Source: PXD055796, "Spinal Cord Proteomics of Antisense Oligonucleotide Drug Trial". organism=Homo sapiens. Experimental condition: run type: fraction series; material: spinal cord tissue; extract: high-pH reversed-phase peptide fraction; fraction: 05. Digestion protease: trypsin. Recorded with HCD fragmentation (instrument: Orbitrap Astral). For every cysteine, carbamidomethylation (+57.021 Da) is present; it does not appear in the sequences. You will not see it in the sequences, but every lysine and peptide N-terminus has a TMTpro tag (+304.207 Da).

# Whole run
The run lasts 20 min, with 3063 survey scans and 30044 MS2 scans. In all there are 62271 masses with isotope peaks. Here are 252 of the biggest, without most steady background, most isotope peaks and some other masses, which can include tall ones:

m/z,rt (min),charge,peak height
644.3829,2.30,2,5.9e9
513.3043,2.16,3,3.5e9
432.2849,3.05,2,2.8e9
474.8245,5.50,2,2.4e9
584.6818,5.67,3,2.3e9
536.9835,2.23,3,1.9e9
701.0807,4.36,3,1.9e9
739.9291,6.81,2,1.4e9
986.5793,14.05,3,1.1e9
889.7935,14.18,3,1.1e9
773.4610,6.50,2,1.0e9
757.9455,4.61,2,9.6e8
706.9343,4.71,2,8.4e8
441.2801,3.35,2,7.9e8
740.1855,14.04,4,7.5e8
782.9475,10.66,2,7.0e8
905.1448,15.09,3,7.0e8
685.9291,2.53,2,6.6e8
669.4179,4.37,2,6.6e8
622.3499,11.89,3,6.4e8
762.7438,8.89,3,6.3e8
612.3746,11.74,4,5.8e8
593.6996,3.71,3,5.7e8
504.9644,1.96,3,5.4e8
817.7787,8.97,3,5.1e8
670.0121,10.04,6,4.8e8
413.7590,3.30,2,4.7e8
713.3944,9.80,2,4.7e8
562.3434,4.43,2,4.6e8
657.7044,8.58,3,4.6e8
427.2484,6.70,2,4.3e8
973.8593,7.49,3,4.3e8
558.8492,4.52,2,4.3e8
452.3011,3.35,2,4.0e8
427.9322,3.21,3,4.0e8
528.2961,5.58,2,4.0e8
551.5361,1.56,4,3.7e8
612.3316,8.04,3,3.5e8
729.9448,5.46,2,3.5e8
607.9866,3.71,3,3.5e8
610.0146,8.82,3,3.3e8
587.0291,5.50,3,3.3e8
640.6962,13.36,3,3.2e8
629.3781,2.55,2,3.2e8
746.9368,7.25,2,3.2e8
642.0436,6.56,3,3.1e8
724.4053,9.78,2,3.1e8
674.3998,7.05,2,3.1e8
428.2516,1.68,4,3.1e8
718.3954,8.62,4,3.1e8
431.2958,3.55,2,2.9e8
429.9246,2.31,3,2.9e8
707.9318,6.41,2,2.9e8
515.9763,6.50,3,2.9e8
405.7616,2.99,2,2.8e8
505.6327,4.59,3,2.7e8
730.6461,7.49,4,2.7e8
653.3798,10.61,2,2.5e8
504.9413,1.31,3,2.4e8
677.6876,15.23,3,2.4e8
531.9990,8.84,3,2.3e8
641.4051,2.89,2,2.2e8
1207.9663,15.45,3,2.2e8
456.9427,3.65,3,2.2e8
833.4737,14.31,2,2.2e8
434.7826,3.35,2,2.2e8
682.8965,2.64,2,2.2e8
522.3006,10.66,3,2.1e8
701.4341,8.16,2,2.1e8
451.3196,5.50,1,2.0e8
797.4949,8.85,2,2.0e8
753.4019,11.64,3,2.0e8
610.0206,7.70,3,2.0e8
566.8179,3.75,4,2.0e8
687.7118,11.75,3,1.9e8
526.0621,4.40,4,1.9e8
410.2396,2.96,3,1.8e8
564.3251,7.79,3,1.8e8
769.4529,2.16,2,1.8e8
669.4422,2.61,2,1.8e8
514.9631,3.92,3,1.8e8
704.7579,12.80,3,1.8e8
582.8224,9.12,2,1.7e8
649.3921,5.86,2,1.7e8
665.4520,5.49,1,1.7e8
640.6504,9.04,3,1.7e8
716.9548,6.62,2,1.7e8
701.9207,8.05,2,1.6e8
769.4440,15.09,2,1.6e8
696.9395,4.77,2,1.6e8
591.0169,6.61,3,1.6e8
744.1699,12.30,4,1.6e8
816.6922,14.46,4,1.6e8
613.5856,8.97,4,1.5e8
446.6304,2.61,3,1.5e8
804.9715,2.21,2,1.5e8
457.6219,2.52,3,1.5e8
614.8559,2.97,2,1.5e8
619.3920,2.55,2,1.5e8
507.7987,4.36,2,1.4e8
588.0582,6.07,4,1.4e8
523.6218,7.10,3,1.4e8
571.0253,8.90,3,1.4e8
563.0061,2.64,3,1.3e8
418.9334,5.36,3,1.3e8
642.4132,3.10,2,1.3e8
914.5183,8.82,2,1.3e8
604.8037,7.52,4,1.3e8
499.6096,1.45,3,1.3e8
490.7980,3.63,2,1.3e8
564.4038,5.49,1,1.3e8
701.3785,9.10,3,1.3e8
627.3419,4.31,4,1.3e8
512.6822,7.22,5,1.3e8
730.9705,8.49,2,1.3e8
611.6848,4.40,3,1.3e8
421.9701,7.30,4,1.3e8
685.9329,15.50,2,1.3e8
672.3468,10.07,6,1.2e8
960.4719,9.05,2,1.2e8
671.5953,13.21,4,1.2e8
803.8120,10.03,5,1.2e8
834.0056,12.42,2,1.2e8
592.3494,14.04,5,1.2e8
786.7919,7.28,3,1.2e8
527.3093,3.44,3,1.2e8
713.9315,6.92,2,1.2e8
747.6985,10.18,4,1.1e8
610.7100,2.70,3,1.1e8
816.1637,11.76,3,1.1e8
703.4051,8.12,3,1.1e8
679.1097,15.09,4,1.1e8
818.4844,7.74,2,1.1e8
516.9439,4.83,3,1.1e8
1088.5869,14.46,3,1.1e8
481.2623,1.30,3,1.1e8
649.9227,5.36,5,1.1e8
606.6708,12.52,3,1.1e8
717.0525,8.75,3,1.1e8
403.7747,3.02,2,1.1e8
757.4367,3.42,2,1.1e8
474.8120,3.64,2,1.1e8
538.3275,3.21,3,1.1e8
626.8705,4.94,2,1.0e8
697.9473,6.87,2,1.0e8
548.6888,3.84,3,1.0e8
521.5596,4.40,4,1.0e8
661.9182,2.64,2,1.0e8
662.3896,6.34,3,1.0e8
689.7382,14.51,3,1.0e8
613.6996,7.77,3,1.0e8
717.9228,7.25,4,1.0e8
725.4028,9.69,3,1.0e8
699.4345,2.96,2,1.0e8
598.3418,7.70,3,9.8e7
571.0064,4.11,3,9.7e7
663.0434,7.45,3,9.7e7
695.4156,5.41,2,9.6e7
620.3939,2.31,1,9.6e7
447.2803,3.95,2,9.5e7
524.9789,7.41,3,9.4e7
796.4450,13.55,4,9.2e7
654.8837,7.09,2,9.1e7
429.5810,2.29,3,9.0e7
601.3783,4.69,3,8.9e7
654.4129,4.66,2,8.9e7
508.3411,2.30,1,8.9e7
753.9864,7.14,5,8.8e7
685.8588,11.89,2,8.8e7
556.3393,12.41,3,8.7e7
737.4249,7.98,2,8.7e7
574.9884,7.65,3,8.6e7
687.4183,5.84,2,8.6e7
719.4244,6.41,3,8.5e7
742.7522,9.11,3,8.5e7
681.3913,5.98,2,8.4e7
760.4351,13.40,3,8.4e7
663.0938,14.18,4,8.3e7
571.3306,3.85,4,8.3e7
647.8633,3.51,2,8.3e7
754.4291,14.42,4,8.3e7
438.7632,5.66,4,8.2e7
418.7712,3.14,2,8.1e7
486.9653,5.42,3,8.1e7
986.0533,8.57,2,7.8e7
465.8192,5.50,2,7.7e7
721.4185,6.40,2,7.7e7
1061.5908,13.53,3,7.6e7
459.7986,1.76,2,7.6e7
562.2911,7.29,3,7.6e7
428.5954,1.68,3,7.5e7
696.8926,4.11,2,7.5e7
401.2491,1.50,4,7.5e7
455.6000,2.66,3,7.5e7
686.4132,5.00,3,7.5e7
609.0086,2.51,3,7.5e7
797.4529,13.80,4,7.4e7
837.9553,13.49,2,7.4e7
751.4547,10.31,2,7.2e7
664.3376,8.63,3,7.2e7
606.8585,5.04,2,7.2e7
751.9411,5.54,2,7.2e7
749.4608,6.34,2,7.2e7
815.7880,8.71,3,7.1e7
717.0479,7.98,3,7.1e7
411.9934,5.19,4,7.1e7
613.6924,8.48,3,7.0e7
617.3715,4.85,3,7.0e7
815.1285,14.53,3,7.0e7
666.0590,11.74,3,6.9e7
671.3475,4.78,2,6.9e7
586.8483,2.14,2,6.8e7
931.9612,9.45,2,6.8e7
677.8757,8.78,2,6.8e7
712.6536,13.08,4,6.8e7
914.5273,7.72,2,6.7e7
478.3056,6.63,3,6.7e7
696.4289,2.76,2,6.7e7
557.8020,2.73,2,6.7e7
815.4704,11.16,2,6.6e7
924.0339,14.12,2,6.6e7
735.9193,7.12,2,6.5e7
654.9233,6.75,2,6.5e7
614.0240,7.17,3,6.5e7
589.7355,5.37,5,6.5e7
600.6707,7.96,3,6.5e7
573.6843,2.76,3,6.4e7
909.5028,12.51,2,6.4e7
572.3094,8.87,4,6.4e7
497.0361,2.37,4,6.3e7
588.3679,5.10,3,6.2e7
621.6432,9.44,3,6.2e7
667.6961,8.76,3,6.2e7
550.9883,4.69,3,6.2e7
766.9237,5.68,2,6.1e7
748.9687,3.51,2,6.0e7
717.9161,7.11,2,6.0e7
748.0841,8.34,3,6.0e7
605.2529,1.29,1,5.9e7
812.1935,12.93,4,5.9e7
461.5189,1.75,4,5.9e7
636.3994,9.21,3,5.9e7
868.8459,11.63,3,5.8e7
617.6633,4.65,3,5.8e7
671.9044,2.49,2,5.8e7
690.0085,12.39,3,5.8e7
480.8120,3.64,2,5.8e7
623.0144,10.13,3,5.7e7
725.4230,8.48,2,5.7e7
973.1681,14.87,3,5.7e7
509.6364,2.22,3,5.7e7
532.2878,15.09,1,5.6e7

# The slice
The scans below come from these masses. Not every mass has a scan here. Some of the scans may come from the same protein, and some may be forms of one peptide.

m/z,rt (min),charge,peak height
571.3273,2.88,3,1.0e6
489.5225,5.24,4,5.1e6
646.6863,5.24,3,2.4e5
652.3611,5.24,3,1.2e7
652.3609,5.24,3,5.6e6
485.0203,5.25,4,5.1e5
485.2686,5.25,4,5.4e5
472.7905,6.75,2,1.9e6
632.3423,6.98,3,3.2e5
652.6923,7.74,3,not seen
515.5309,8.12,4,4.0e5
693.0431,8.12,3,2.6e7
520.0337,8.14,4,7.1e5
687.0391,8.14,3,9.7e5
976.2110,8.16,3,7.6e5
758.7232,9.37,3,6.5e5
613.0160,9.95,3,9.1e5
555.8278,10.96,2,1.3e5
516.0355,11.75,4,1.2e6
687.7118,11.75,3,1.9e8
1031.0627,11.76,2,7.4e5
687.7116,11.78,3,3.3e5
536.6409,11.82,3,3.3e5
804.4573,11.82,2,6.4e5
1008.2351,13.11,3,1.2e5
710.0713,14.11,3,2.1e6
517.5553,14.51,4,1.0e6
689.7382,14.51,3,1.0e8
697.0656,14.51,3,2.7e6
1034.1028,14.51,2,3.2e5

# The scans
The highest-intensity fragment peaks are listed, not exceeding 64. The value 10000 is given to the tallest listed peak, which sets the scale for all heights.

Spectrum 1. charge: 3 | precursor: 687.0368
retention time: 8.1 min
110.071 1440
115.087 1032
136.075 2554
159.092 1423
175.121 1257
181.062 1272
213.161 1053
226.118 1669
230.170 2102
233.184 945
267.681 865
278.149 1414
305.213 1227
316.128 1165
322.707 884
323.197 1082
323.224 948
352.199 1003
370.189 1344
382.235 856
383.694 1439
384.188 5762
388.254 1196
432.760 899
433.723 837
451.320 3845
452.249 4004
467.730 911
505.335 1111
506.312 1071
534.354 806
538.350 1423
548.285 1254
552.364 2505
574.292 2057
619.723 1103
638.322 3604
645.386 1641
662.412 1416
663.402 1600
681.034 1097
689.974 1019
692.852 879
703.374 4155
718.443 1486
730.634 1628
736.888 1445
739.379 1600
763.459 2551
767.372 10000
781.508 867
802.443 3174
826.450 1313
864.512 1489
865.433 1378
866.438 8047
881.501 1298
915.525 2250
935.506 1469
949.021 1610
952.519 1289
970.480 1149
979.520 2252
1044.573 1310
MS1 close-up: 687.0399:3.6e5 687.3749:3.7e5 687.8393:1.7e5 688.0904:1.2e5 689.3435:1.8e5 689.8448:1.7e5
Top candidate: M(ox)WEVLESTTQT(-h2o)K (prob. 45%); else M(ox)WEVLESTT(-h2o)QTK (prob. 40%); else something unlisted (prob. 15%)
Too few site-determining ions to place the modification firmly.
Protein: Spectrin beta chain, non-erythrocytic 1 (SPTBN1, Q01082)
Fragment ions, taking the likeliest candidate: 159.092 (imm. W) | 213.161 (int. VL) | 267.681 (y(2)++) | 305.213 (cleaved tag) | 316.128 (int. WE) | 322.707 (y(3)-H2O++) | 323.197 (y(3)-NH3++) | 382.235 (y(4)++) | 432.760 (y(5)++) | 451.320 (y(1)+) | 452.249 (b(1)+) | 534.354 (y(2)+) | 638.322 (b(2)+) | 645.386 (y(3)-NH3+) | 662.412 (y(3)+) | 681.034 (prec-H2O+++) | 703.374 (b(3)-CH4SO+) | 739.379 (a(3)+) | 763.459 (y(4)+) | 767.372 (b(3)+) | 802.443 (b(4)-CH4SO+) | 864.512 (y(5)+) | 866.438 (b(4)+) | 915.525 (b(5)-CH4SO+) | 979.520 (b(5)+) | 1044.573 (b(6)-CH4SO+)

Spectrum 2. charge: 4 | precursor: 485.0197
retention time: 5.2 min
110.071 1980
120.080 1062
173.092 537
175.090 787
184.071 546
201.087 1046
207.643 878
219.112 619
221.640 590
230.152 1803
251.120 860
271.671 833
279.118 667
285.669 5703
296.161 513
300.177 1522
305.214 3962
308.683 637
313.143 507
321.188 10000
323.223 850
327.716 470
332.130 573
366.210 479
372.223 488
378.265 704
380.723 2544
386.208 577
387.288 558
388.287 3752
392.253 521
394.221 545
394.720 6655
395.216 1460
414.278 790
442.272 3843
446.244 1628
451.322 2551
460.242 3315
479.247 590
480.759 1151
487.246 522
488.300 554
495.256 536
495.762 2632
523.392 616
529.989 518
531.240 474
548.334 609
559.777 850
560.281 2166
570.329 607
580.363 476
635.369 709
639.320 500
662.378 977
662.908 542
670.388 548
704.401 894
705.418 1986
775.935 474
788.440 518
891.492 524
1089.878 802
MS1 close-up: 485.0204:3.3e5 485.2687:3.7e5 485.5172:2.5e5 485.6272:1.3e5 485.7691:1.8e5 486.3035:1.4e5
Top candidate: HQAFMAELAS(-h2o)NK (prob. 75%); else something unlisted (prob. 25%)
Protein: Spectrin beta chain, non-erythrocytic 1 (SPTBN1, Q01082), if the peptide is right
Fragment ions: 110.071 (imm. H) | 120.080 (imm. F) | 173.092 (int. AE-CO) | 184.071 (int. S(-h2o)N) | 201.087 (int. AE) | 219.112 (int. AF) | 221.640 (b(1)++) | 285.669 (b(2)++) | 305.214 (cleaved tag) | 321.188 (b(3)++) | 386.208 (b(4)-NH3++) | 394.720 (b(4)++) | 414.278 (a(1)+) | 442.272 (b(1)+) | 451.322 (y(1)+) | 460.242 (b(5)++) | 480.759 (prec-NH3++++) | 487.246 (b(6)-NH3++) | 495.762 (b(6)++) | 548.334 (y(2)-NH3+) | 560.281 (b(7)++) | 570.329 (b(2)+) | 705.418 (y(4)+) | 788.440 (b(4)+)

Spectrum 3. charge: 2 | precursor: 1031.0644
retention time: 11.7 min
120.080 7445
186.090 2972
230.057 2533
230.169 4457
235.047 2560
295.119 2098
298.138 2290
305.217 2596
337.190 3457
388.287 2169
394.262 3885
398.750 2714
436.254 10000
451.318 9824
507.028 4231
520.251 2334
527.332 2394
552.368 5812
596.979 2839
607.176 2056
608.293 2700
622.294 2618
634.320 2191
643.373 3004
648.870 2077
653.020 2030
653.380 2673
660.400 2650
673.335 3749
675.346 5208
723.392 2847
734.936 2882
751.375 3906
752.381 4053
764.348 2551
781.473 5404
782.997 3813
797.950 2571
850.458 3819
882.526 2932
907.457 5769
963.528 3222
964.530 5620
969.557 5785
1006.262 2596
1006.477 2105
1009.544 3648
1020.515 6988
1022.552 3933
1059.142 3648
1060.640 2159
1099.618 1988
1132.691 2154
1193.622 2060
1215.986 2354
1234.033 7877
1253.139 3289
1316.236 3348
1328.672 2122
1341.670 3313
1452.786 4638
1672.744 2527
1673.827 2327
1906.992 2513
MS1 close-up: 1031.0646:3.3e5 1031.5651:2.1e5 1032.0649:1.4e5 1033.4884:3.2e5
Top candidate: MWEVLESTTQTK (prob. 99%)
Protein: Spectrin beta chain, non-erythrocytic 1 (SPTBN1, Q01082)
Fragment ions: 436.254 (b(1)+) | 451.318 (y(1)+) | 552.368 (y(2)+) | 723.392 (a(3)+) | 751.375 (b(3)+) | 781.473 (y(4)+) | 882.526 (y(5)+) | 963.528 (b(5)+) | 969.557 (y(6)+) | 1022.552 (prec-NH3++)

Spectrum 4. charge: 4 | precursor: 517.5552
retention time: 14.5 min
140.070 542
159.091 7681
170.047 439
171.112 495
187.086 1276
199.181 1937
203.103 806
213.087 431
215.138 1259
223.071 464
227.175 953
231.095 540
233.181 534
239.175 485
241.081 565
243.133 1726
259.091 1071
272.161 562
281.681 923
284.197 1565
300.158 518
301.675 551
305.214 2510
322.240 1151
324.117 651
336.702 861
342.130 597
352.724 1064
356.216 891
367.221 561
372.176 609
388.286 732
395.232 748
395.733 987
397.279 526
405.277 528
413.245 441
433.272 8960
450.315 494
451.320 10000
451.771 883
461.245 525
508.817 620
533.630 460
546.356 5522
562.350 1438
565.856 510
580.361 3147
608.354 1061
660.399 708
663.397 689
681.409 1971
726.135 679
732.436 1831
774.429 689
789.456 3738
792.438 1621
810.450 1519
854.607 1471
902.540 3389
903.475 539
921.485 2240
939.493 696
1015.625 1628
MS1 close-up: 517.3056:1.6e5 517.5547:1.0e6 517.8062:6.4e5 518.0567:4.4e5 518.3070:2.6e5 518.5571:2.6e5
Top candidate: QLWGLLIEETEK (prob. 99%)
Protein: Spectrin beta chain, non-erythrocytic 1 (SPTBN1, Q01082)
Fragment ions: 159.091 (imm. W) | 171.112 (int. GL) | 199.181 (int. LL-CO) | 203.103 (int. ET-CO) | 213.087 (int. ET-H2O) | 215.138 (int. IE-CO) | 227.175 (int. LL) | 231.095 (int. ET) | 241.081 (int. EE-H2O) | 243.133 (int. IE) | 259.091 (int. EE) | 281.681 (y(2)-H2O++) | 284.197 (int. GLL) | 305.214 (cleaved tag) | 356.216 (int. LIE) | 372.176 (int. IEE) | 397.279 (int. GLLI) | 405.277 (a(1)+) | 433.272 (b(1)+) | 451.320 (y(1)+) | 461.245 (y(5)-H2O++) | 546.356 (b(2)+) | 562.350 (y(2)-H2O+) | 580.361 (y(2)+) | 663.397 (y(3)-H2O+) | 681.409 (y(3)+) | 732.436 (b(3)+) | 789.456 (b(4)+) | 792.438 (y(4)-H2O+) | 810.450 (y(4)+) | 902.540 (b(5)+) | 921.485 (y(5)-H2O+) | 939.493 (y(5)+) | 1015.625 (b(6)+)

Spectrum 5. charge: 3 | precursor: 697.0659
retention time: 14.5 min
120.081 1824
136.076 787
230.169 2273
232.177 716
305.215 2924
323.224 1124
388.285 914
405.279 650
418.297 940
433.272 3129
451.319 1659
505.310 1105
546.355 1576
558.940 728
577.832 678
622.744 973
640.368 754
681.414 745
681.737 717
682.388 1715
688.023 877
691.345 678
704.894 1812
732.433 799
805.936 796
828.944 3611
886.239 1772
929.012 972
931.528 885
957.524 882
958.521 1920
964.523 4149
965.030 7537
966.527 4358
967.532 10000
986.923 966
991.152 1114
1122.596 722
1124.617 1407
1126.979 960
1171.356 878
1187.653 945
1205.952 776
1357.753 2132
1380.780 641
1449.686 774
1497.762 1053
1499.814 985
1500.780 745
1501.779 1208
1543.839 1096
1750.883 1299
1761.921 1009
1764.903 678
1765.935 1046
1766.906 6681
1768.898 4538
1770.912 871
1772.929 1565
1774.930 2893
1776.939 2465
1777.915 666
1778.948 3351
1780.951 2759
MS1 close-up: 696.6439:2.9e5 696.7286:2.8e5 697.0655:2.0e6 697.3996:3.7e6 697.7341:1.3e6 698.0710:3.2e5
Top candidate: QLWGLLIEETEK, carrying a sodium ion in place of a proton (+21.982 Da) at an undetermined site (prob. 30%); else something unlisted (prob. 70%)
Protein: Spectrin beta chain, non-erythrocytic 1 (SPTBN1, Q01082), if the peptide is right
Fragment ions: 305.215 (cleaved tag) | 405.279 (a(1)+) | 433.272 (b(1)+) | 451.319 (y(1)+) | 546.355 (b(2)+) | 681.414 (y(3)+) | 732.433 (b(3)+) | 1187.653 (y(7)+) | 1357.753 (y(9)+) | 1543.839 (y(10)+)

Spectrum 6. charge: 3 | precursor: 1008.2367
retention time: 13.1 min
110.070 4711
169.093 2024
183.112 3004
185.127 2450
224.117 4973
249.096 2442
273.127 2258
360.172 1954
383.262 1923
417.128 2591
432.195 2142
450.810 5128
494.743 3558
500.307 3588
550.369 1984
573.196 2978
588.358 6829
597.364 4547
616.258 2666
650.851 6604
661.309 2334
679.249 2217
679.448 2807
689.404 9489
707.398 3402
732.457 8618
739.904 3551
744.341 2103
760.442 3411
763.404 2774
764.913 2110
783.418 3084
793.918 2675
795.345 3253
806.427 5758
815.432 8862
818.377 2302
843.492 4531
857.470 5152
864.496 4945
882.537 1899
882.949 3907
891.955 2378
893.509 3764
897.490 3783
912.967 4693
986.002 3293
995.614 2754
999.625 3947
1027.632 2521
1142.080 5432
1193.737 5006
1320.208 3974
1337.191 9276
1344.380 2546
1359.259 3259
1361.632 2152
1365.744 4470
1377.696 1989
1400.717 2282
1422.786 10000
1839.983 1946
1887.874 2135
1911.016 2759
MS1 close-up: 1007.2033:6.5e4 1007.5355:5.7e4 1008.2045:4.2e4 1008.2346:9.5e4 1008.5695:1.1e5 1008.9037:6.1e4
Top candidate: KFN(deam)GEDIDTISPTLGFNIK (prob. 85%); else something unlisted (prob. 15%)
Protein: ADP-ribosylation factor-like protein 2 (ARL2, P36404)
Fragment ions: 417.128 (int. N(deam)GED) | 500.307 (b(3)++) | 588.358 (y(8)-H2O++) | 597.364 (y(8)++) | 650.851 (b(6)++) | 707.398 (b(7)++) | 764.913 (b(8)++) | 806.427 (b(9)-H2O++) | 815.432 (b(9)++) | 882.537 (y(5)+) | 995.614 (y(6)+) | 999.625 (b(3)+) | 1193.737 (y(8)+)

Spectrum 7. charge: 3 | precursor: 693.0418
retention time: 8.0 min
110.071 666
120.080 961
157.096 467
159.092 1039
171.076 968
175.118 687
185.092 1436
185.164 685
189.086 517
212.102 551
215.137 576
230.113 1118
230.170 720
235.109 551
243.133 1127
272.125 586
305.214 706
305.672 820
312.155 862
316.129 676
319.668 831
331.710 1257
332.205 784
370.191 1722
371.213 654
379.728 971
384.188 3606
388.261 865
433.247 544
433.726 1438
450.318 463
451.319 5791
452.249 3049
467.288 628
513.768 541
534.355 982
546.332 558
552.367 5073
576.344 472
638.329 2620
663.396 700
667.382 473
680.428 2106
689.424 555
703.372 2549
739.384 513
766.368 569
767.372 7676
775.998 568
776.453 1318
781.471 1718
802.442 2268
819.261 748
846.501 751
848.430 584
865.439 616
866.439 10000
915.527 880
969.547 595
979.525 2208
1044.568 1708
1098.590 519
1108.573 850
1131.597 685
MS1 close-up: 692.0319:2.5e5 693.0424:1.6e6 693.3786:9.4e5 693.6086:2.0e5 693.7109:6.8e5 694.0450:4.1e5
Against scan 3, this peptide measures about 15.99 Da heavier. Recurring here: that scan's y(1)+, y(2)+, y(4)+ and y(6)+. Shifted by that mass: that scan's b(1)+ to 452.249, b(3)+ to 767.372, b(5)+ to 979.525.
Top candidate: M(ox)WEVLESTTQTK (prob. 99%)
Protein: Spectrin beta chain, non-erythrocytic 1 (SPTBN1, Q01082)
Fragment ions: 159.092 (imm. W) | 171.076 (int. ST-H2O) | 189.086 (int. ST) | 212.102 (int. TQ-H2O) | 215.137 (int. LE-CO) | 230.113 (int. TQ) | 243.133 (int. LE) | 305.214 (cleaved tag) | 316.129 (int. WE) | 331.710 (y(3)-H2O++) | 332.205 (y(3)-NH3++) | 433.247 (y(5)-NH3++) | 451.319 (y(1)+) | 452.249 (b(1)+) | 534.355 (y(2)-H2O+) | 552.367 (y(2)+) | 638.329 (b(2)+) | 663.396 (y(3)-NH3+) | 680.428 (y(3)+) | 703.372 (b(3)-CH4SO+) | 739.384 (a(3)+) | 767.372 (b(3)+) | 781.471 (y(4)+) | 802.442 (b(4)-CH4SO+) | 848.430 (b(4)-H2O+) | 866.439 (b(4)+) | 915.527 (b(5)-CH4SO+) | 969.547 (y(6)+) | 979.525 (b(5)+) | 1044.568 (b(6)-CH4SO+) | 1098.590 (y(7)+) | 1108.573 (b(6)+) | 1131.597 (b(7)-CH4SO+)

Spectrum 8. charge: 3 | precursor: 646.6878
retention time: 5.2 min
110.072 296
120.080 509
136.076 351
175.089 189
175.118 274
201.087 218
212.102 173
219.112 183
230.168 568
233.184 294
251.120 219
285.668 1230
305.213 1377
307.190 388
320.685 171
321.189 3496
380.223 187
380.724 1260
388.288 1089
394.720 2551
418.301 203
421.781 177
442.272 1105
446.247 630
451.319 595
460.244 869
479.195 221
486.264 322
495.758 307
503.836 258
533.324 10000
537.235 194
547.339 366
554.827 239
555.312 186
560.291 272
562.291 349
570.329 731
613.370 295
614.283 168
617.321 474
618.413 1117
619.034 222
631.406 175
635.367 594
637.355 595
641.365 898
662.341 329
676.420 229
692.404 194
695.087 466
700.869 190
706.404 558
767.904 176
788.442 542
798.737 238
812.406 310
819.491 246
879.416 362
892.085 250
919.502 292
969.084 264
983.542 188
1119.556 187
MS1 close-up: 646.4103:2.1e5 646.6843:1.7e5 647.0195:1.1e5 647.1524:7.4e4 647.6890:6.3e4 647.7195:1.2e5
Top candidate: HQAFMAELASN(-nh3)K (prob. 75%); else something unlisted (prob. 25%)
Protein: Spectrin beta chain, non-erythrocytic 1 (SPTBN1, Q01082), if the peptide is right
Fragment ions: 110.072 (imm. H) | 120.080 (imm. F) | 285.668 (b(2)++) | 305.213 (cleaved tag) | 321.189 (b(3)++) | 394.720 (b(4)++) | 442.272 (b(1)+) | 451.319 (y(1)+) | 460.244 (b(5)++) | 479.195 (int. FMAE) | 495.758 (b(6)++) | 560.291 (b(7)++) | 570.329 (b(2)+) | 613.370 (a(3)+) | 635.367 (y(3)+) | 641.365 (b(3)+) | 706.404 (y(4)+) | 788.442 (b(4)+) | 819.491 (y(5)+) | 1119.556 (b(7)+)

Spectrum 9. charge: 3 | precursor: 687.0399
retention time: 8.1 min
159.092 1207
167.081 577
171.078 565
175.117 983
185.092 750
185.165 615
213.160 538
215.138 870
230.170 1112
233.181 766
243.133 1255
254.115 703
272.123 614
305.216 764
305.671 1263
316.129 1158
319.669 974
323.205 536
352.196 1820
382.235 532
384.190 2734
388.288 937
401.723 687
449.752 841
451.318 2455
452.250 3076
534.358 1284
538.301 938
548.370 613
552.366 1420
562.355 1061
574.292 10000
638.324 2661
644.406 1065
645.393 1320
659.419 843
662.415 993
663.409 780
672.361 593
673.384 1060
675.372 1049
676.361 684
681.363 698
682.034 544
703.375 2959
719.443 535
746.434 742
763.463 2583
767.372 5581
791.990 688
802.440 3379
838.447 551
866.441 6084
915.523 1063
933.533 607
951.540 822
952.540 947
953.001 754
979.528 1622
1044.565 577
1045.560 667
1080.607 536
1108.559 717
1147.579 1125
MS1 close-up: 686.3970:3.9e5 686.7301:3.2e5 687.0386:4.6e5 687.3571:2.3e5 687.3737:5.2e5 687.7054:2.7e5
Compared with scan 7, this peptide measures about 18.01 Da lighter. Shared peaks include that scan's b(1)+, b(2)+, b(3)+, b(4)+, b(5)+, b(6)+ and y(1)+. Moved by the same mass: that scan's y(2)+ to 534.358, y(3)+ to 662.415, y(4)+ to 763.463, y(6)+ to 951.540.
Top candidate: M(ox)WEVLESTTQT(-h2o)K (prob. 85%); else something unlisted (prob. 15%)
Protein: Spectrin beta chain, non-erythrocytic 1 (SPTBN1, Q01082)
Fragment ions: 159.092 (imm. W) | 305.216 (cleaved tag) | 382.235 (y(4)++) | 451.318 (y(1)+) | 452.250 (b(1)+) | 534.358 (y(2)+) | 638.324 (b(2)+) | 644.406 (y(3)-H2O+) | 645.393 (y(3)-NH3+) | 662.415 (y(3)+) | 681.363 (prec-NH3+++) | 703.375 (b(3)-CH4SO+) | 746.434 (y(4)-NH3+) | 763.463 (y(4)+) | 767.372 (b(3)+) | 802.440 (b(4)-CH4SO+) | 838.447 (a(4)+) | 866.441 (b(4)+) | 915.523 (b(5)-CH4SO+) | 933.533 (y(6)-H2O+) | 951.540 (y(6)+) | 952.540 (y(6)+ iso1) | 979.528 (b(5)+) | 1044.565 (b(6)-CH4SO+) | 1045.560 (b(6)-CH4SO+ iso1) | 1108.559 (b(6)+)

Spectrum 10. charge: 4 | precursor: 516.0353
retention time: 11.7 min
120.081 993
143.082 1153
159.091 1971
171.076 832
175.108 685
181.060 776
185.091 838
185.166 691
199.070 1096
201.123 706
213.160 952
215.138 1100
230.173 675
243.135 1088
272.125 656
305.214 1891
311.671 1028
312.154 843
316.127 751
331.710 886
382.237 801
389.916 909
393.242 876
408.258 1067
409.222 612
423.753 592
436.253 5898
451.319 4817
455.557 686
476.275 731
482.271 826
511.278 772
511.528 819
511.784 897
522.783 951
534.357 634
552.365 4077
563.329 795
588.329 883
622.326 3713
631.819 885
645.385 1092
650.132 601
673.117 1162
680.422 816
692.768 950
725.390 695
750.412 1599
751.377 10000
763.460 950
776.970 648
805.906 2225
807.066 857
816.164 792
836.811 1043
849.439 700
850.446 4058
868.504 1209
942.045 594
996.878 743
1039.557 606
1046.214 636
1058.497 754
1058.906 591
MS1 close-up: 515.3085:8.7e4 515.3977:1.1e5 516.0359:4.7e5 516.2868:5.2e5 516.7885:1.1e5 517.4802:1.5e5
Same neutral mass as scan 3, at another charge and at about the same time. Recurring here: scan 3's b(1)+, b(3)+, y(1)+ and y(2)+.
Top candidate: MWEVLESTTQTK (prob. 99%)
Protein: Spectrin beta chain, non-erythrocytic 1 (SPTBN1, Q01082)
Fragment ions: 159.091 (imm. W) | 185.166 (int. VL-CO) | 213.160 (int. VL) | 215.138 (int. LE-CO) | 243.135 (int. LE) | 305.214 (cleaved tag) | 316.127 (int. WE) | 331.710 (y(3)-H2O++) | 382.237 (y(4)-H2O++) | 408.258 (a(1)+) | 436.253 (b(1)+) | 451.319 (y(1)+) | 476.275 (y(6)-H2O++) | 511.528 (prec-H2O++++) | 534.357 (y(2)-H2O+) | 552.365 (y(2)+) | 622.326 (b(2)+) | 680.422 (y(3)+) | 751.377 (b(3)+) | 763.460 (y(4)-H2O+) | 850.446 (b(4)+)

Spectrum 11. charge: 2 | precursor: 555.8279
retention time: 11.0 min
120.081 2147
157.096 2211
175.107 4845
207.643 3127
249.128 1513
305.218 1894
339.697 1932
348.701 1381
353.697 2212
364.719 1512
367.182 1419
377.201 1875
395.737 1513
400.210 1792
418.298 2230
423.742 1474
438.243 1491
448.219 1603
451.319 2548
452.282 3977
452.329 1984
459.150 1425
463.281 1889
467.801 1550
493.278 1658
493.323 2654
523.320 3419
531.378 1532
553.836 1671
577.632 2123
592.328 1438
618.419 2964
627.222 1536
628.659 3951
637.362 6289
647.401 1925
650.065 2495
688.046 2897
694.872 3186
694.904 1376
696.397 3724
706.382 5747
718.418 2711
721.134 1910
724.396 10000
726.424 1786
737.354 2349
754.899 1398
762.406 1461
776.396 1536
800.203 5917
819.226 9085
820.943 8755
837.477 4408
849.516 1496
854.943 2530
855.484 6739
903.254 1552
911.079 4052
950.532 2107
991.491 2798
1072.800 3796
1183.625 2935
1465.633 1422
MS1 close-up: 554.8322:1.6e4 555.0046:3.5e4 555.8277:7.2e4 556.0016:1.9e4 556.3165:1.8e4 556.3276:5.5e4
Top candidate: FANSLVGV (prob. 99%)
Protein: Spectrin beta chain, non-erythrocytic 1 (SPTBN1, Q01082)
Fragment ions: 120.081 (imm. F) | 157.096 (y(2)-H2O+) | 175.107 (y(2)+) | 452.282 (b(1)+) | 523.320 (b(2)+) | 637.362 (b(3)+) | 696.397 (a(4)+) | 706.382 (b(4)-H2O+) | 724.396 (b(4)+) | 837.477 (b(5)+)

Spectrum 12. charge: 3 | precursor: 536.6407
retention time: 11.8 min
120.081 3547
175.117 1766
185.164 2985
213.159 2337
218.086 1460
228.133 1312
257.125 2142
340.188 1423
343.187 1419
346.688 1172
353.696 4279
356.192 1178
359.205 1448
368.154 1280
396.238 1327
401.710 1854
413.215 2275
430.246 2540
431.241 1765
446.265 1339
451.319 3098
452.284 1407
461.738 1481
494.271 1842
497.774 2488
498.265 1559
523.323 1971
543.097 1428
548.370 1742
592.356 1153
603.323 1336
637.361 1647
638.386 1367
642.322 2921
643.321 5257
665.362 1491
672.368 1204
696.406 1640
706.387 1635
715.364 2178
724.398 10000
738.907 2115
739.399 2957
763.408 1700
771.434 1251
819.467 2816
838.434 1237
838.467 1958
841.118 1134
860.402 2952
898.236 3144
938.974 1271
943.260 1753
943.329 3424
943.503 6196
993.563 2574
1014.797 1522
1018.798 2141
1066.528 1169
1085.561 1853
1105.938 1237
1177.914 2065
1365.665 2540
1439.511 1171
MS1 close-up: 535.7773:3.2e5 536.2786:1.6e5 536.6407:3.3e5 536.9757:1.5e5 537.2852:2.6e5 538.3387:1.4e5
Compared with scan 11, the neutral mass is about 497.26 Da heavier. The peaks in common include that scan's b(1)+, b(2)+, b(3)+ and b(4)+. Moved by the same mass: scan 11's y(2)+ to 672.368 (y(6)+ here).
Top candidate: FANSLVGVQQQL (prob. 99%)
Protein: Spectrin beta chain, non-erythrocytic 1 (SPTBN1, Q01082)
Fragment ions: 120.081 (imm. F) | 356.192 (int. VQQ) | 413.215 (int. GVQQ) | 452.284 (b(1)+) | 498.265 (y(4)-H2O+) | 523.323 (b(2)+) | 637.361 (b(3)+) | 672.368 (y(6)+) | 706.387 (b(4)-H2O+) | 724.398 (b(4)+) | 771.434 (y(7)+) | 819.467 (b(5)-H2O+) | 993.563 (b(7)+)

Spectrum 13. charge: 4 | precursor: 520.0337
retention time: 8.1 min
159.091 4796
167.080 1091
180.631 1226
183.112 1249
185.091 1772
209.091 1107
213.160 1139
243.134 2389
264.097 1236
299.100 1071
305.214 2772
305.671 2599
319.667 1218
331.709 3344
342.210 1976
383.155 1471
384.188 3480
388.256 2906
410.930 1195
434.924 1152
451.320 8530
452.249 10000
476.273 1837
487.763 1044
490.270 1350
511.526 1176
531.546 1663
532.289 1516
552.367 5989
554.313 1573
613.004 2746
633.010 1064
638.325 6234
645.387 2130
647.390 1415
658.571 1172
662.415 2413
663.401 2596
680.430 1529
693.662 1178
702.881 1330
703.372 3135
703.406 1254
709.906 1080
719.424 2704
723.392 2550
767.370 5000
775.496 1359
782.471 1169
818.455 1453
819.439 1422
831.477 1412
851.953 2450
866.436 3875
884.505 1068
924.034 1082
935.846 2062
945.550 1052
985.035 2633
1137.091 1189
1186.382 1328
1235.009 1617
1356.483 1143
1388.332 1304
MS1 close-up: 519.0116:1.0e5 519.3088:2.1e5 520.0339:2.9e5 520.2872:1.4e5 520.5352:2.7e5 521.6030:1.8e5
Same neutral mass as scan 7, at another charge and at about the same time. Shared peaks include that scan's b(1)+, b(2)+, b(3)+, b(4)+, y(1)+, y(2)+ and y(3)+.
Top candidate: M(ox)WEVLESTTQTK (prob. 99%)
Protein: Spectrin beta chain, non-erythrocytic 1 (SPTBN1, Q01082)
Fragment ions: 159.091 (imm. W) | 305.214 (cleaved tag) | 331.709 (y(3)-H2O++) | 451.320 (y(1)+) | 452.249 (b(1)+) | 476.273 (y(6)-H2O++) | 552.367 (y(2)+) | 638.325 (b(2)+) | 662.415 (y(3)-H2O+) | 663.401 (y(3)-NH3+) | 680.430 (y(3)+) | 703.372 (b(3)-CH4SO+) | 767.370 (b(3)+) | 866.436 (b(4)+)

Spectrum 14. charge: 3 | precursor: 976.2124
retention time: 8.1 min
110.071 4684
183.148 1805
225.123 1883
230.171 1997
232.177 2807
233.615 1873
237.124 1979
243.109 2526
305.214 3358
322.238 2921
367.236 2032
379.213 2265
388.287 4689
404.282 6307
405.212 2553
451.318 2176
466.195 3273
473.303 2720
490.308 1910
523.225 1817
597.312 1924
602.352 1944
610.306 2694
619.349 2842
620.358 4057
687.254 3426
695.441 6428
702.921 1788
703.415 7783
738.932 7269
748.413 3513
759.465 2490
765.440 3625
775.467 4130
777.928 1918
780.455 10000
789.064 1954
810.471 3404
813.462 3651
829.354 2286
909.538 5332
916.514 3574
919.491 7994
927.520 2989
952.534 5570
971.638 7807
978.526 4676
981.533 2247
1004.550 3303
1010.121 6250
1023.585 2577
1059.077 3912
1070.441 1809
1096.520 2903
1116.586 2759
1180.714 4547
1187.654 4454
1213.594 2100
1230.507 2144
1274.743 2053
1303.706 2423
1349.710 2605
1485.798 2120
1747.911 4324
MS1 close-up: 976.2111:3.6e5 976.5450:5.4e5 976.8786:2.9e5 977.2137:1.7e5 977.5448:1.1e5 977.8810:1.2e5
Top candidate: VSEQKPQATYYNVDMLK (prob. 99%)
Protein: SH3-containing GRB2-like protein 3-interacting protein 1 (SGIP1, Q9BQI5)
Fragment ions: 305.214 (cleaved tag) | 404.282 (b(1)+) | 451.318 (y(1)+) | 473.303 (b(2)-H2O+) | 602.352 (b(3)-H2O+) | 620.358 (b(3)+) | 695.441 (y(3)+) | 703.415 (b(7)++) | 738.932 (b(8)++) | 748.413 (b(4)+) | 780.455 (b(9)-H2O++) | 810.471 (y(4)+) | 909.538 (y(5)+) | 952.534 (b(11)++) | 1023.585 (y(6)+) | 1059.077 (b(13)++) | 1116.586 (b(14)++) | 1180.714 (b(5)+) | 1349.710 (y(8)+)

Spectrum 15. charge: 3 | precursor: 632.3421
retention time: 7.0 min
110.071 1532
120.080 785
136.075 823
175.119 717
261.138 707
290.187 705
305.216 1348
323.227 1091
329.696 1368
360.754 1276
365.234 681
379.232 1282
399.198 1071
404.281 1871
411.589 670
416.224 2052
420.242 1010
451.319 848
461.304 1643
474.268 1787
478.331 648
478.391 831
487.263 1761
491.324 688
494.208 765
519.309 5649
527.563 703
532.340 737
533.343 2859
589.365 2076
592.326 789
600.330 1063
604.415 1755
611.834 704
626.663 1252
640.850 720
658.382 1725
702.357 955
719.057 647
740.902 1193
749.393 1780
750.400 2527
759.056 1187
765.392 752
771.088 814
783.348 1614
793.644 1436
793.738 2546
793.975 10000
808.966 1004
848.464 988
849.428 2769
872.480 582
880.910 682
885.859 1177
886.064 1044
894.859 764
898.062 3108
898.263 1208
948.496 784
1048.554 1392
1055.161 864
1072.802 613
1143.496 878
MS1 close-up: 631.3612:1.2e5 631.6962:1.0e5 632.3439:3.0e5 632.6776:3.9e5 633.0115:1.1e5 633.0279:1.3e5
Top candidate: VGQCVVVFSQAPSGR (prob. 99%)
Protein: F-box only protein 42 (FBXO42, Q6P3S6)
Fragment ions: 120.080 (imm. F) | 175.119 (y(1)+) | 305.216 (cleaved tag) | 399.198 (y(4)-NH3+) | 404.281 (b(1)+) | 416.224 (y(4)+) | 461.304 (b(2)+) | 487.263 (y(5)+) | 589.365 (b(3)+) | 626.663 (prec-NH3+++) | 702.357 (y(7)+) | 749.393 (b(4)+) | 848.464 (b(5)+) | 849.428 (y(8)+) | 948.496 (y(9)+)

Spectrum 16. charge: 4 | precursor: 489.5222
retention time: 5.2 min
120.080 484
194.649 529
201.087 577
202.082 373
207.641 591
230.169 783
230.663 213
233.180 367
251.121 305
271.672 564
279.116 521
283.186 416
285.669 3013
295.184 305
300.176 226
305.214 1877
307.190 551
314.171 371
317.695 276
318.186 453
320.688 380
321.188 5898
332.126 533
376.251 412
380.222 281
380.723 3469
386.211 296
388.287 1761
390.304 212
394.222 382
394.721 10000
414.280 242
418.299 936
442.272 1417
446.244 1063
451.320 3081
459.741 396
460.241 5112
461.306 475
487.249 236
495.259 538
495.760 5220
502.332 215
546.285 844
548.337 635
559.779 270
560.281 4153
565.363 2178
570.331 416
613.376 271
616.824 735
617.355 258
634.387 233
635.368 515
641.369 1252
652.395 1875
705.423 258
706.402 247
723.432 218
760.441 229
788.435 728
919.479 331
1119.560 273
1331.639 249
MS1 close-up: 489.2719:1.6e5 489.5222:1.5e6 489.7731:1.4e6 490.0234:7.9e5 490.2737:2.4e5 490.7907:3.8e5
Top candidate: HQAFMAELASNK (prob. 99%)
Protein: Spectrin beta chain, non-erythrocytic 1 (SPTBN1, Q01082)
Fragment ions: 120.080 (imm. F) | 201.087 (int. AE) | 202.082 (int. SN) | 251.121 (int. FM-CO) | 279.116 (int. FM) | 283.186 (y(2)++) | 285.669 (b(2)++) | 305.214 (cleaved tag) | 314.171 (int. AEL) | 317.695 (y(3)-H2O++) | 318.186 (y(3)-NH3++) | 321.188 (b(3)++) | 332.126 (int. MAE) | 386.211 (b(4)-NH3++) | 394.721 (b(4)++) | 414.280 (a(1)+) | 442.272 (b(1)+) | 451.320 (y(1)+) | 460.241 (b(5)++) | 487.249 (b(6)-NH3++) | 495.760 (b(6)++) | 548.337 (y(2)-NH3+) | 560.281 (b(7)++) | 565.363 (y(2)+) | 570.331 (b(2)+) | 613.376 (a(3)+) | 616.824 (b(8)++) | 634.387 (y(3)-H2O+) | 635.368 (y(3)-NH3+) | 641.369 (b(3)+) | 652.395 (y(3)+) | 705.423 (y(4)-H2O+) | 706.402 (y(4)-NH3+) | 723.432 (y(4)+) | 760.441 (a(4)+) | 788.435 (b(4)+) | 919.479 (b(5)+) | 1119.560 (b(7)+)

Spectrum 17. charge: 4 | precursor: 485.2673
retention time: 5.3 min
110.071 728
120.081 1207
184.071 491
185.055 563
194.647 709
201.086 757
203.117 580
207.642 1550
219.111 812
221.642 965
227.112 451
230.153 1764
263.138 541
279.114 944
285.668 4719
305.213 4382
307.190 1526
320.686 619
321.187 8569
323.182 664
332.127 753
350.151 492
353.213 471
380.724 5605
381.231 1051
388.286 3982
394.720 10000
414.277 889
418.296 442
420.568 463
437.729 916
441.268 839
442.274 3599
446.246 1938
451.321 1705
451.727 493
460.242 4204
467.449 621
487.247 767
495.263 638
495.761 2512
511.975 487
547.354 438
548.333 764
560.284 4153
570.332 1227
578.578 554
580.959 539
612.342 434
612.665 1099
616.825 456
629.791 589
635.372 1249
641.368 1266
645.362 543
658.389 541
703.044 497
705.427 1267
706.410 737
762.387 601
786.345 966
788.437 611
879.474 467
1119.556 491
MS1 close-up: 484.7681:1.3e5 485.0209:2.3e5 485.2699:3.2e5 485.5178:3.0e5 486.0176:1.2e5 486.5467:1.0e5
Relative to scan 16, the neutral mass is about 17.02 Da lighter. Recurring here: scan 16's b(4)+, b(4)++, b(5)++, b(6)++, b(7)+, b(7)++, b(8)++ and y(1)+. Moved by the same mass: scan 16's y(2)+ to 548.333, y(3)+ to 635.372, y(4)+ to 706.410.
Top candidate: HQAFMAELASN(-nh3)K (prob. 75%); else something unlisted (prob. 25%)
Protein: Spectrin beta chain, non-erythrocytic 1 (SPTBN1, Q01082), if the peptide is right
Fragment ions: 110.071 (imm. H) | 120.081 (imm. F) | 185.055 (int. SN(-nh3)) | 201.086 (int. AE) | 219.111 (int. AF) | 221.642 (b(1)++) | 279.114 (int. FM) | 285.668 (b(2)++) | 305.213 (cleaved tag) | 321.187 (b(3)++) | 332.127 (int. MAE) | 350.151 (int. AFM) | 394.720 (b(4)++) | 414.277 (a(1)+) | 442.274 (b(1)+) | 451.321 (y(1)+) | 451.727 (b(5)-NH3++) | 460.242 (b(5)++) | 487.247 (b(6)-NH3++) | 495.761 (b(6)++) | 548.333 (y(2)+) | 560.284 (b(7)++) | 570.332 (b(2)+) | 616.825 (b(8)++) | 635.372 (y(3)+) | 641.368 (b(3)+) | 706.410 (y(4)+) | 788.437 (b(4)+) | 1119.556 (b(7)+)

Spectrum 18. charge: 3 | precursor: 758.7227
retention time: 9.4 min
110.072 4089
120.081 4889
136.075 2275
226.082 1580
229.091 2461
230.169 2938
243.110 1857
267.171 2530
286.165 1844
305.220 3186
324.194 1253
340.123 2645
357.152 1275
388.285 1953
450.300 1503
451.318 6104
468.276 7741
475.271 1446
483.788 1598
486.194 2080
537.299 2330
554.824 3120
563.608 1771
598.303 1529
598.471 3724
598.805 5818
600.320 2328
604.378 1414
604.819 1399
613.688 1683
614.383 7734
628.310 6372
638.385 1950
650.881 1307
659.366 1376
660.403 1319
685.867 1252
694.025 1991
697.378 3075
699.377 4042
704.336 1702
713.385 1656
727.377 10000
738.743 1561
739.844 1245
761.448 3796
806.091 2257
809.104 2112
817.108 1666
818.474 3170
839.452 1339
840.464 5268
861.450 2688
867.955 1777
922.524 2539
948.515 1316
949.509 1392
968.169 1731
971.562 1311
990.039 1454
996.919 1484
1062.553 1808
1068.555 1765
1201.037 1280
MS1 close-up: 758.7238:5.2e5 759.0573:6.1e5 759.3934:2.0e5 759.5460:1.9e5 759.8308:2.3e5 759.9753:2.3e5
Top candidate: YCVINNQEMGFYK (prob. 99%)
Protein: Spectrin beta chain, non-erythrocytic 1 (SPTBN1, Q01082)
Fragment ions: 120.081 (imm. F) | 136.075 (imm. Y) | 229.091 (int. NN) | 243.110 (int. NQ) | 357.152 (int. NNQ) | 451.318 (y(1)+) | 468.276 (b(1)+) | 486.194 (int. NNQE) | 600.320 (a(2)+) | 614.383 (y(2)+) | 628.310 (b(2)+) | 699.377 (a(3)+) | 727.377 (b(3)+) | 761.448 (y(3)+) | 818.474 (y(4)+) | 840.464 (b(4)+) | 949.509 (y(5)+) | 1068.555 (b(6)+)

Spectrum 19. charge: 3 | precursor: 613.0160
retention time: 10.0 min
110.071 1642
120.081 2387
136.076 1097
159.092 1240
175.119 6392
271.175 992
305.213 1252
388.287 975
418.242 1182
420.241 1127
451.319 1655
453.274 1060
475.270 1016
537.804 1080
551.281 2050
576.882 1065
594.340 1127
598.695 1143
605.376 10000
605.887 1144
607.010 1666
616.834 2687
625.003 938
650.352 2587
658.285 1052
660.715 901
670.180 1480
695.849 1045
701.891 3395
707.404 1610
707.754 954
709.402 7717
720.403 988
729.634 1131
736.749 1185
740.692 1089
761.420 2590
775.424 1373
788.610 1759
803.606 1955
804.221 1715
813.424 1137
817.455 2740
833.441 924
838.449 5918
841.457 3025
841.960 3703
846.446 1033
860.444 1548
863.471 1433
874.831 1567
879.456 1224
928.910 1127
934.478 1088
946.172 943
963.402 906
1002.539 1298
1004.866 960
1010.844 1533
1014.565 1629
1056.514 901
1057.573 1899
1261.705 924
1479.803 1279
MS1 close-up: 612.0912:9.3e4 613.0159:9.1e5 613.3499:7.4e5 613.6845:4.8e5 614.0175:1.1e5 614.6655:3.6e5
Top candidate: DMVITRPDIGFLR (prob. 99%)
Protein: Clavesin-2 (CLVS2, Q5SYC1)
Fragment ions: 120.081 (imm. F) | 175.119 (y(1)+) | 271.175 (y(2)-NH3+) | 305.213 (cleaved tag) | 418.242 (y(3)-NH3+) | 420.241 (b(1)+) | 475.270 (y(4)-NH3+) | 537.804 (y(9)++) | 551.281 (b(2)+) | 605.376 (y(5)+) | 607.010 (prec-H2O+++) | 616.834 (b(8)++) | 650.352 (b(3)+) | 701.891 (b(10)++) | 709.402 (y(12)++) | 720.403 (y(6)+) | 775.424 (b(11)++) | 817.455 (y(7)+) | 1057.573 (y(9)-NH3+)

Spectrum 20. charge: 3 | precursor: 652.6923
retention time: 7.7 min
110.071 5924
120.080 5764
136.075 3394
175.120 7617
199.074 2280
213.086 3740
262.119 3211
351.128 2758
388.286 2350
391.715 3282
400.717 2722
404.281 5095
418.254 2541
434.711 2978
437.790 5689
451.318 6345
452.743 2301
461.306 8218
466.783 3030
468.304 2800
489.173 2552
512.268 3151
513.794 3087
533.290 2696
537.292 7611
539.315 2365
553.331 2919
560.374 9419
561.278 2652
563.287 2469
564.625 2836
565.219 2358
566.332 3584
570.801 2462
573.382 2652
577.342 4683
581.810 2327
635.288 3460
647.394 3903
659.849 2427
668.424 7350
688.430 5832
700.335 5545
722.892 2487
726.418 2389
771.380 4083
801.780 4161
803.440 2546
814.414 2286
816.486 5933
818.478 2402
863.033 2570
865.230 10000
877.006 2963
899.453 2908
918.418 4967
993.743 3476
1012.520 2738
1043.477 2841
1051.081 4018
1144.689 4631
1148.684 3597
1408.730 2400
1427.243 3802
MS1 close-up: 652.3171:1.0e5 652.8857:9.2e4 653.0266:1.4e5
Top candidate: VGVQQQLQAFNTYR (prob. 99%)
Protein: Spectrin beta chain, non-erythrocytic 1 (SPTBN1, Q01082)
Fragment ions: 120.080 (imm. F) | 136.075 (imm. Y) | 175.120 (y(1)+) | 404.281 (b(1)+) | 461.306 (b(2)+) | 560.374 (b(3)+) | 570.801 (y(9)++) | 688.430 (b(4)+) | 700.335 (y(5)+) | 771.380 (y(6)+) | 816.486 (b(5)+) | 899.453 (y(7)+) | 1012.520 (y(8)+)

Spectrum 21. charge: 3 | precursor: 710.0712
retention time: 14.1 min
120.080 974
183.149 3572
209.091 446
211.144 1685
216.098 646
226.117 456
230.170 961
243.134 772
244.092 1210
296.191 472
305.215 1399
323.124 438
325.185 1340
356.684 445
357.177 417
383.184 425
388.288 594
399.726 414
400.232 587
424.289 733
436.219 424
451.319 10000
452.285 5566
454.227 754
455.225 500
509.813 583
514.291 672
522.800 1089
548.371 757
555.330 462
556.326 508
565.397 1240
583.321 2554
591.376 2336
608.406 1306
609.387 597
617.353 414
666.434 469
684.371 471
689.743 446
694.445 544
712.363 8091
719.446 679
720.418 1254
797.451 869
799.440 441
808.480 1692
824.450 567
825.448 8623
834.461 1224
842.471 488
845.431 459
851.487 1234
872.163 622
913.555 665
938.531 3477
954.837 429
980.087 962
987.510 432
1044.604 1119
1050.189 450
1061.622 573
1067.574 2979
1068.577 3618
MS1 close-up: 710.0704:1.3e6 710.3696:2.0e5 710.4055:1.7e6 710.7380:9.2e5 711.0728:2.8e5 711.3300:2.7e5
Top candidate: FMELLEPLNER(cit)K (prob. 90%)
Protein: Spectrin beta chain, non-erythrocytic 1 (SPTBN1, Q01082)
Fragment ions: 120.080 (imm. F) | 183.149 (int. PL-CO) | 211.144 (int. PL) | 216.098 (int. NE-CO) | 243.134 (int. EL) | 244.092 (int. NE) | 296.191 (y(2)-NH3++) | 305.215 (cleaved tag) | 325.185 (int. PLN) | 357.177 (int. LNE) | 424.289 (a(1)+) | 451.319 (y(1)+) | 452.285 (b(1)+) | 454.227 (int. EPLN) | 522.800 (y(6)-NH3++) | 555.330 (a(2)+) | 583.321 (b(2)+) | 591.376 (y(2)-NH3+) | 608.406 (y(2)+) | 684.371 (a(3)+) | 712.363 (b(3)+) | 720.418 (y(3)-NH3+) | 797.451 (a(4)+) | 825.448 (b(4)+) | 834.461 (y(4)-NH3+) | 851.487 (y(4)+) | 938.531 (b(5)+) | 1044.604 (y(6)-NH3+) | 1061.622 (y(6)+) | 1067.574 (b(6)+) | 1068.577 (b(6)+ iso1)

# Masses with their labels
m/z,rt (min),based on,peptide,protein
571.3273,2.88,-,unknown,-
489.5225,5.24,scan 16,HQAFMAELASNK,SPTBN1
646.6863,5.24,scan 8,HQAFMAELASN(-nh3)K (uncertain),"SPTBN1, if the peptide is right"
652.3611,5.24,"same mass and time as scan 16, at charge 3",HQAFMAELASNK,SPTBN1
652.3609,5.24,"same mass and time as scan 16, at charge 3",HQAFMAELASNK,SPTBN1
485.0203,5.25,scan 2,HQAFMAELAS(-h2o)NK (uncertain),"SPTBN1, if the peptide is right"
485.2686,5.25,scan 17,HQAFMAELASN(-nh3)K (uncertain),"SPTBN1, if the peptide is right"
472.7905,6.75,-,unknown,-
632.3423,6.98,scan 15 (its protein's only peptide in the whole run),VGQCVVVFSQAPSGR,FBXO42 (rests on one peptide)
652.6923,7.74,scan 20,VGVQQQLQAFNTYR,SPTBN1
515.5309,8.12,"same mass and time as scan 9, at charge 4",M(ox)WEVLESTTQT(-h2o)K,SPTBN1
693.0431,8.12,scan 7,M(ox)WEVLESTTQTK,SPTBN1
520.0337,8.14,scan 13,M(ox)WEVLESTTQTK,SPTBN1
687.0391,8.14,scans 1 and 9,M(ox)WEVLESTTQT(-h2o)K,SPTBN1
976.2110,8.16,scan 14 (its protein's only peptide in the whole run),VSEQKPQATYYNVDMLK,SGIP1 (rests on one peptide)
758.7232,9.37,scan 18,YCVINNQEMGFYK,SPTBN1
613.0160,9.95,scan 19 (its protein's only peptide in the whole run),DMVITRPDIGFLR,CLVS2 (rests on one peptide)
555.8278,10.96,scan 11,FANSLVGV,SPTBN1
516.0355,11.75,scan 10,MWEVLESTTQTK,SPTBN1
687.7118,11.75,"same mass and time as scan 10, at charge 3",MWEVLESTTQTK,SPTBN1
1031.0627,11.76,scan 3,MWEVLESTTQTK,SPTBN1
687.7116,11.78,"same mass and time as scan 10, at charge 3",MWEVLESTTQTK,SPTBN1
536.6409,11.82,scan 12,FANSLVGVQQQL,SPTBN1
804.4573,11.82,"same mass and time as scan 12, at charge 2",FANSLVGVQQQL,SPTBN1
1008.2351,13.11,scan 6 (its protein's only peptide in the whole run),KFN(deam)GEDIDTISPTLGFNIK,ARL2 (rests on one peptide)
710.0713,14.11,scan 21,FMELLEPLNER(cit)K,SPTBN1
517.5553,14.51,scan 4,QLWGLLIEETEK,SPTBN1
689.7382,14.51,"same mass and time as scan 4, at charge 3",QLWGLLIEETEK,SPTBN1
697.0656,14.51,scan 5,"QLWGLLIEETEK plus a sodium ion in place of a proton (+21.982 Da), site not determined (only a guess)","SPTBN1, if the peptide is right"
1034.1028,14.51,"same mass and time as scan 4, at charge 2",QLWGLLIEETEK,SPTBN1

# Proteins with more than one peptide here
- Scans 1, 3, 4, 7, 9, 10, 11, 12, 13, 16, 18, 20 and 21: 8 peptides of Spectrin beta chain, non-erythrocytic 1 (SPTBN1, Q01082). These scans cover residues 330-348, 1316-1327, 1361-1372, 1467-1478, 1572-1583 and 2226-2238 of its 2364 residues. Scans 2, 5, 8 and 17 may belong here too.